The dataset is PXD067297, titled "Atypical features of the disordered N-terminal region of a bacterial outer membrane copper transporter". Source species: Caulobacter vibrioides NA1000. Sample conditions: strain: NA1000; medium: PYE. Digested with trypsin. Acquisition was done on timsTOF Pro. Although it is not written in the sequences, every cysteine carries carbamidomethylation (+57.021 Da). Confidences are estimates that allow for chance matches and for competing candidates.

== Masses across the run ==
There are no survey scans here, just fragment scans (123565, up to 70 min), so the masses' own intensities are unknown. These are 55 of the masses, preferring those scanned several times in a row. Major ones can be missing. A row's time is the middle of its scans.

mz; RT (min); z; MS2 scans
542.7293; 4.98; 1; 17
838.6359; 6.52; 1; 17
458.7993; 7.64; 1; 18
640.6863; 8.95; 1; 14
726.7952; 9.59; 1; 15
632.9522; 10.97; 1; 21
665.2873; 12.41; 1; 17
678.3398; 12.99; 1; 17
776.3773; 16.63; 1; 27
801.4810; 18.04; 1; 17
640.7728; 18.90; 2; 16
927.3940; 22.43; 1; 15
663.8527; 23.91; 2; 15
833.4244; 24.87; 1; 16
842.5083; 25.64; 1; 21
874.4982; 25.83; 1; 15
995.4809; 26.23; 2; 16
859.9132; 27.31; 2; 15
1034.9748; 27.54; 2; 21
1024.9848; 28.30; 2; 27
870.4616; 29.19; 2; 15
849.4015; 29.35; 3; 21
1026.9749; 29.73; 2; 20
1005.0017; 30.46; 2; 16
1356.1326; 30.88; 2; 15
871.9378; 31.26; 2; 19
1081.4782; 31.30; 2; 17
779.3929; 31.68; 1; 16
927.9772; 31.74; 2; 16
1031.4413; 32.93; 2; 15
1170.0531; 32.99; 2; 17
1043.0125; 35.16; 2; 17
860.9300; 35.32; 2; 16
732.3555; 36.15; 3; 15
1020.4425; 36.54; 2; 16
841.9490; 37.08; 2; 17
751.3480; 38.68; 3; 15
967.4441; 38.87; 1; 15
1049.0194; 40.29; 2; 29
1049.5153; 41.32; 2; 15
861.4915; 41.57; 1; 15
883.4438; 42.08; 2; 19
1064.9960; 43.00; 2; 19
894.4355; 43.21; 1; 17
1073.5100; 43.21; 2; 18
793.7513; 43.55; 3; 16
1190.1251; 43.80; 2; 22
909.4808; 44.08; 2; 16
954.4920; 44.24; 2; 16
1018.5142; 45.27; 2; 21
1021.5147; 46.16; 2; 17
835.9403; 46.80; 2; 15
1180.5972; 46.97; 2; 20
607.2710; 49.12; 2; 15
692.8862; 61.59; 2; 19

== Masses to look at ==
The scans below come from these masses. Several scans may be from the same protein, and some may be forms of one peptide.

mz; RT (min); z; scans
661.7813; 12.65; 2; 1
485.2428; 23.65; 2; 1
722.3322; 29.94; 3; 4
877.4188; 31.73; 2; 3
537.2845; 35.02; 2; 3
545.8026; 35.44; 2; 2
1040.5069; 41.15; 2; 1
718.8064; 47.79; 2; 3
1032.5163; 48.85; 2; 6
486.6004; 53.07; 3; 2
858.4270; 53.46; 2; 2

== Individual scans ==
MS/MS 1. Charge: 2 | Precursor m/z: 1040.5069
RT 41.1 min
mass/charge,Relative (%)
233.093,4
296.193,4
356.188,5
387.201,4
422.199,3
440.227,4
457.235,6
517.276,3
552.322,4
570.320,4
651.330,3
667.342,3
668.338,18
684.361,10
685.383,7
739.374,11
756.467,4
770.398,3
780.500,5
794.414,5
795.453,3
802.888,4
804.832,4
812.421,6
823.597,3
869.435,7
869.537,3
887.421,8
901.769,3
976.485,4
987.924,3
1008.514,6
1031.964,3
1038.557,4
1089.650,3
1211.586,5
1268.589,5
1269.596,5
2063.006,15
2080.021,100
Explained peaks: 356.188 b(4), 457.235 b(5), 552.322 b(6)-H2O, 570.320 b(6), 667.342 b(7)-NH3, 668.338 y(6), 684.361 b(7), 739.374 y(7), 794.414 b(9)-H2O, 812.421 b(9), 869.435 b(10), 976.485 y(19)++, 1211.586 y(11), 1268.589 y(12), 1269.596 y(12) isotope
Rank 1: AGQVTLNGAGPDLM[+15.9949]APFGGYK
Estimated confidence: 90%
From: Aldehyde dehydrogenase (CCNA_00424, A0A0H3C6U9)

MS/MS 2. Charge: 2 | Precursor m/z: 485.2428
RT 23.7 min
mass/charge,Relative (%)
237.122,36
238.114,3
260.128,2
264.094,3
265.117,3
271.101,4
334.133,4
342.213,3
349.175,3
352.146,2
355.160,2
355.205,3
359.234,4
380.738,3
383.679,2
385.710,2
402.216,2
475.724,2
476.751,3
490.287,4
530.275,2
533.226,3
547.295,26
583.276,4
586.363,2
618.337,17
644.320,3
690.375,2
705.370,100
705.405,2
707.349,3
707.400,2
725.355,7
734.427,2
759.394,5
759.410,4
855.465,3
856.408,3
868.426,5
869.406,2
Explained peaks: 237.122 a(2), 265.117 b(2), 334.133 b(3)-H2O, 342.213 y(3)-NH3, 352.146 b(3), 359.234 y(3), 490.287 y(4), 530.275 y(5)-NH3, 547.295 y(5), 618.337 y(6), 705.370 y(7), 868.426 y(8)
Rank 1: TYSAGMLAR
Estimated confidence: 99%
From: ABC-type polysaccharide/polyol phosphate transport system, ATPase component (CCNA_00670, A0A0H3C5B4)

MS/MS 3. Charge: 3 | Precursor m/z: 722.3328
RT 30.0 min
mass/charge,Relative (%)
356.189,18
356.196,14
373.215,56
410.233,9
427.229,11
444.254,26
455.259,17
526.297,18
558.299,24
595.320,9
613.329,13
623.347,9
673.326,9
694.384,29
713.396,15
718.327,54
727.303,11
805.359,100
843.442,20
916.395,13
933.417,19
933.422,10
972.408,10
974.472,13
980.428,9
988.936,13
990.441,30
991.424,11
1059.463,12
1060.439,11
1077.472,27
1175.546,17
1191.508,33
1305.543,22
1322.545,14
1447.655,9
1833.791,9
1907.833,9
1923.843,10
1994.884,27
Explained peaks: 356.196 b(5), 373.215 y(3), 427.229 y(4)-NH3, 444.254 y(4), 455.259 b(6), 526.297 b(7), 558.299 y(5), 595.320 b(8)-H2O, 613.329 b(8), 694.384 b(9)-H2O, 718.327 y(6), 727.303 y(13)++, 805.359 y(7), 843.442 b(10), 916.395 y(8)-NH3, 933.422 y(8), 974.472 b(11), 988.936 y(20)-H2O++, 990.441 y(9), 1059.463 y(10)-H2O, 1060.439 y(10)-NH3, 1077.472 y(10), 1175.546 b(13), 1191.508 y(11), 1305.543 y(12)-NH3, 1322.545 y(12), 1447.655 b(16), 1923.843 y(19), 1994.884 y(20)
Rank 1: AVAGGVASVMMNSGQSCNAPTR
Estimated confidence: 85%
Other possibilities: AVGGGIASVMMNSGQSCNAPTR [15%]
From: Aldehyde dehydrogenase (CCNA_00424, A0A0H3C6U9)

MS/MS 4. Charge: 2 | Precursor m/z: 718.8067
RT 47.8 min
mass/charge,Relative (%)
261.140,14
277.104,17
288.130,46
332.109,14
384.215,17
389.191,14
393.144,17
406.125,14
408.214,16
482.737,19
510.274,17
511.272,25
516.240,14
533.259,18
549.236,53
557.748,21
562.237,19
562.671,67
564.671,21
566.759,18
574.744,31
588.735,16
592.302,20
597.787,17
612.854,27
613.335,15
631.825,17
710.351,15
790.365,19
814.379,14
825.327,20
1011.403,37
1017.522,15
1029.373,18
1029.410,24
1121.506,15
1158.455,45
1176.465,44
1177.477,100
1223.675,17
Explained peaks: 261.140 y(2), 288.130 a(2), 408.214 y(3), 588.735 b(10)++, 825.327 b(7)-H2O, 1011.403 b(9)-H2O, 1029.410 b(9), 1121.506 y(10), 1158.455 b(10)-H2O, 1176.465 b(10)
Rank 1: EWGDHAFGEFLE
Estimated confidence: 45%
From: Aldehyde dehydrogenase (CCNA_00424, A0A0H3C6U9), if the peptide is right

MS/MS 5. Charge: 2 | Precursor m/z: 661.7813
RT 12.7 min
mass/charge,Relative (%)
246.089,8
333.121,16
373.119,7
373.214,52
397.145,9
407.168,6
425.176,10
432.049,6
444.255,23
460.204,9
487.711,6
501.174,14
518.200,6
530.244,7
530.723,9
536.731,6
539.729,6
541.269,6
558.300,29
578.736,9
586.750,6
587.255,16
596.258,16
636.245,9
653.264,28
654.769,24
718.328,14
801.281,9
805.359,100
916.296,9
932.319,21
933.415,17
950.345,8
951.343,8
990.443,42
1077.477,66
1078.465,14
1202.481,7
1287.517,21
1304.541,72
Against scan 3, this peptide measures about 842.43 Da lighter. Recurring here: scan 3's y(3), y(4), y(5), y(6), y(7), y(8), y(9) and y(10). Shifted by that mass: that scan's b(13) to 333.121 (b(3) here).
Explained peaks: 246.089 b(2), 333.121 b(3), 373.119 b(4)-NH3, 373.214 y(3), 444.255 y(4), 501.174 b(5)-NH3, 518.200 b(5), 530.723 y(10)-NH3++, 541.269 y(5)-NH3, 558.300 y(5), 587.255 y(11)-H2O++, 596.258 y(11)++, 653.264 precursor-NH3++, 718.328 y(6), 805.359 y(7), 932.319 b(9)-H2O, 933.415 y(8), 950.345 b(9), 951.343 b(9) isotope, 990.443 y(9), 1077.477 y(10)
Rank 1: MNSGQSCNAPTR
Estimated confidence: 99%
From: Aldehyde dehydrogenase (CCNA_00424, A0A0H3C6U9)

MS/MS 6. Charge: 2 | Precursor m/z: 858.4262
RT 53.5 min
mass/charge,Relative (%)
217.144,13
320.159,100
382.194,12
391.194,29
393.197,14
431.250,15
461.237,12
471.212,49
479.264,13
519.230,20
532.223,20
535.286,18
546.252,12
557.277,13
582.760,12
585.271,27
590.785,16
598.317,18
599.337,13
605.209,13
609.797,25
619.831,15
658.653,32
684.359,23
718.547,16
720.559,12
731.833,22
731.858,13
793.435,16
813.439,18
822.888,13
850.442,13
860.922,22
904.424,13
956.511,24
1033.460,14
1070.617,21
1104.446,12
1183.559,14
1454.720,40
Explained peaks: 320.159 y(3), 391.194 y(4), 684.359 b(7), 904.424 y(9)
Rank 1: AGQVTLNGAGPDLMAPFG
Estimated confidence: 60%
From: Aldehyde dehydrogenase (CCNA_00424, A0A0H3C6U9), if the peptide is right

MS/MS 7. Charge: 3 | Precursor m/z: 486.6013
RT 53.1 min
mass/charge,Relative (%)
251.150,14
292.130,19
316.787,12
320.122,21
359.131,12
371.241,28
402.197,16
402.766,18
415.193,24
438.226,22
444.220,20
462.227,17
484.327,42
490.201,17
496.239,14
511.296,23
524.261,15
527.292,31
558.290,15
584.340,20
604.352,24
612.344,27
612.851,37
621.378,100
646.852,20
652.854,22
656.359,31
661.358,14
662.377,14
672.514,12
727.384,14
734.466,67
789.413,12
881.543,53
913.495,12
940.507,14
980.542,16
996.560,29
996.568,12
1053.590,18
Explained peaks: 251.150 LH internal, 292.130 b(3), 320.122 GDF internal, 371.241 y(3), 444.220 b(5)-H2O, 462.227 b(5), 484.327 y(4), 527.292 y(9)++, 604.352 y(5)-NH3, 612.344 y(11)++, 612.851 y(11)++ isotope, 621.378 y(5), 646.852 y(12)-H2O++, 734.466 y(6), 881.543 y(7), 996.560 y(8), 1053.590 y(9)
Rank 1: FSGLGDFLHLPVR
Estimated confidence: 99%
From: ABC-type polysaccharide/polyol phosphate transport system, ATPase component (CCNA_00670, A0A0H3C5B4)

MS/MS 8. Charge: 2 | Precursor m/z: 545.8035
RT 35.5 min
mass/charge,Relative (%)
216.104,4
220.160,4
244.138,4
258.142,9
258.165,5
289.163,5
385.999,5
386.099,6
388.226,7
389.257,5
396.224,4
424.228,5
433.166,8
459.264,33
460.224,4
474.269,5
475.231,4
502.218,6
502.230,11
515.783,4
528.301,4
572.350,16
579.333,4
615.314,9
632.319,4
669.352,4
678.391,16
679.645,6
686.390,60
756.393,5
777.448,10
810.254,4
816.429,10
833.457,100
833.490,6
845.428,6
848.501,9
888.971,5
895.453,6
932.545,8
Explained peaks: 258.142 b(3), 289.163 y(3), 388.226 y(4), 459.264 y(5), 474.269 VFNL internal, 502.230 b(5)-NH3, 572.350 y(6), 615.314 b(6)-NH3, 669.352 y(7)-NH3, 686.390 y(7), 816.429 y(8)-NH3, 833.457 y(8), 932.545 y(9)
Rank 1: SAVFNLAVGGR
Estimated confidence: 99%
From: ABC-type polysaccharide/polyol phosphate transport system, ATPase component (CCNA_00670, A0A0H3C5B4)

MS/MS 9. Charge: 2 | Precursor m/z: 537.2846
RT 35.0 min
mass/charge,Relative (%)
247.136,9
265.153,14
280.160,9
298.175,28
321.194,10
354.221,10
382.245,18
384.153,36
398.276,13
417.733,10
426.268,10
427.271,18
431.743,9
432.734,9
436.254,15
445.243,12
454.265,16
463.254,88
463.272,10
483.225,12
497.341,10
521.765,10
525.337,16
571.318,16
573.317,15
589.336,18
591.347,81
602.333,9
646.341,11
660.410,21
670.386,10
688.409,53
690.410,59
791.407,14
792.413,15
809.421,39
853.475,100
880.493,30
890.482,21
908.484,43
Explained peaks: 265.153 y(2), 298.175 PTV internal, 384.153 b(3), 426.268 VKPT internal, 445.243 y(4)-H2O, 463.254 y(4), 483.225 b(4), 591.347 y(5), 690.410 y(6), 791.407 b(7)-H2O, 809.421 b(7), 853.475 y(7), 880.493 a(8), 890.482 b(8)-H2O, 908.484 b(8)
Rank 1: GYYVKPTVF
Estimated confidence: 99%
From: Aldehyde dehydrogenase (CCNA_00424, A0A0H3C6U9)

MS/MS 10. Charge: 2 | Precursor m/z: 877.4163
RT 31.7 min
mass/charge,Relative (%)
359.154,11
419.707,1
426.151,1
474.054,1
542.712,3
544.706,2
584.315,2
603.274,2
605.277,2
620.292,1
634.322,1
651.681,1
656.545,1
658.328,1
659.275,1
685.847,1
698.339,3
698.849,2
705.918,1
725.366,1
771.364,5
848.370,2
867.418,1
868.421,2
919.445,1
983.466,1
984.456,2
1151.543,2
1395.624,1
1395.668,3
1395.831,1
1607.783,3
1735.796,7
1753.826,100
Explained peaks: 359.154 y(3), 584.315 b(6), 603.274 y(5), 698.339 b(13)++, 771.364 y(7), 983.466 b(9), 1151.543 b(11), 1395.668 b(13), 1753.826 precursor
Rank 1: RPATSADHFPAPFPNE
Estimated confidence: 80%
From: Cytochrome c1 (CCNA_00507, A0A0H3C704), if the peptide is right

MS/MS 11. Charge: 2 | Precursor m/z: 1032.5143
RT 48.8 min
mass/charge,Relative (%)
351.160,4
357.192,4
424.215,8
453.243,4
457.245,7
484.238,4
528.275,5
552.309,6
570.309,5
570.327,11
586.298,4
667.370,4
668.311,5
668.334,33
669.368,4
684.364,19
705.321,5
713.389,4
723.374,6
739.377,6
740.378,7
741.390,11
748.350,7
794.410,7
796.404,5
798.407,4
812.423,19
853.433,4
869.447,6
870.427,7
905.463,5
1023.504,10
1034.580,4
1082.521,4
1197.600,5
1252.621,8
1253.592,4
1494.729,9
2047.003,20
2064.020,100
Relative to scan 1, the neutral mass is about 15.99 Da lighter. Shared peaks include that scan's b(5), b(6), b(7), b(9), b(10), y(6) and y(7). Moved by the same mass: that scan's y(12) to 1252.621.
Explained peaks: 424.215 y(4), 457.245 b(5), 552.309 b(6)-H2O, 570.327 b(6), 668.334 y(6), 684.364 b(7), 723.374 b(8)-H2O, 739.377 y(7), 741.390 b(8), 794.410 b(9)-H2O, 812.423 b(9), 869.447 b(10), 870.427 y(8), 1023.504 precursor-H2O++, 1252.621 y(12), 1494.729 y(15), 2064.020 precursor
Rank 1: AGQVTLNGAGPDLMAPFGGYK
Estimated confidence: 99%
From: Aldehyde dehydrogenase (CCNA_00424, A0A0H3C6U9)

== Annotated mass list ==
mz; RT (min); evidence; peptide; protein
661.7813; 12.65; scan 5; MNSGQSCNAPTR; Aldehyde dehydrogenase (A0A0H3C6U9)
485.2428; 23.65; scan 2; TYSAGMLAR; ABC-type polysaccharide/polyol phosphate transport system, ATPase component (A0A0H3C5B4)
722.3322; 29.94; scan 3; AVAGGVASVMMNSGQSCNAPTR; Aldehyde dehydrogenase (A0A0H3C6U9)
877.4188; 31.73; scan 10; RPATSADHFPAPFPNE (uncertain); Cytochrome c1 (A0A0H3C704), if the peptide is right
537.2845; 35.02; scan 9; GYYVKPTVF; Aldehyde dehydrogenase (A0A0H3C6U9)
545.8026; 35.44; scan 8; SAVFNLAVGGR; ABC-type polysaccharide/polyol phosphate transport system, ATPase component (A0A0H3C5B4)
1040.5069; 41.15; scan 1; AGQVTLNGAGPDLM[+15.9949]APFGGYK; Aldehyde dehydrogenase (A0A0H3C6U9)
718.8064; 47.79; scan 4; EWGDHAFGEFLE (only a guess); Aldehyde dehydrogenase (A0A0H3C6U9), if the peptide is right
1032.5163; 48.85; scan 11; AGQVTLNGAGPDLMAPFGGYK; Aldehyde dehydrogenase (A0A0H3C6U9)
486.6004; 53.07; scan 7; FSGLGDFLHLPVR; ABC-type polysaccharide/polyol phosphate transport system, ATPase component (A0A0H3C5B4)
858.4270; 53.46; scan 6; AGQVTLNGAGPDLMAPFG (uncertain); Aldehyde dehydrogenase (A0A0H3C6U9), if the peptide is right

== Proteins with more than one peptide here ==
- Scans 1, 3, 5, 9 and 11: 4 peptides of Aldehyde dehydrogenase (CCNA_00424, A0A0H3C6U9). These scans cover residues 263-284, 357-365 and 427-447 of its 479 residues. Scans 4 and 6 may belong here too.
- Scans 2, 7 and 8: 3 peptides of ABC-type polysaccharide/polyol phosphate transport system, ATPase component (CCNA_00670, A0A0H3C5B4). These scans cover residues 26-36 and 141-162 of its 250 residues.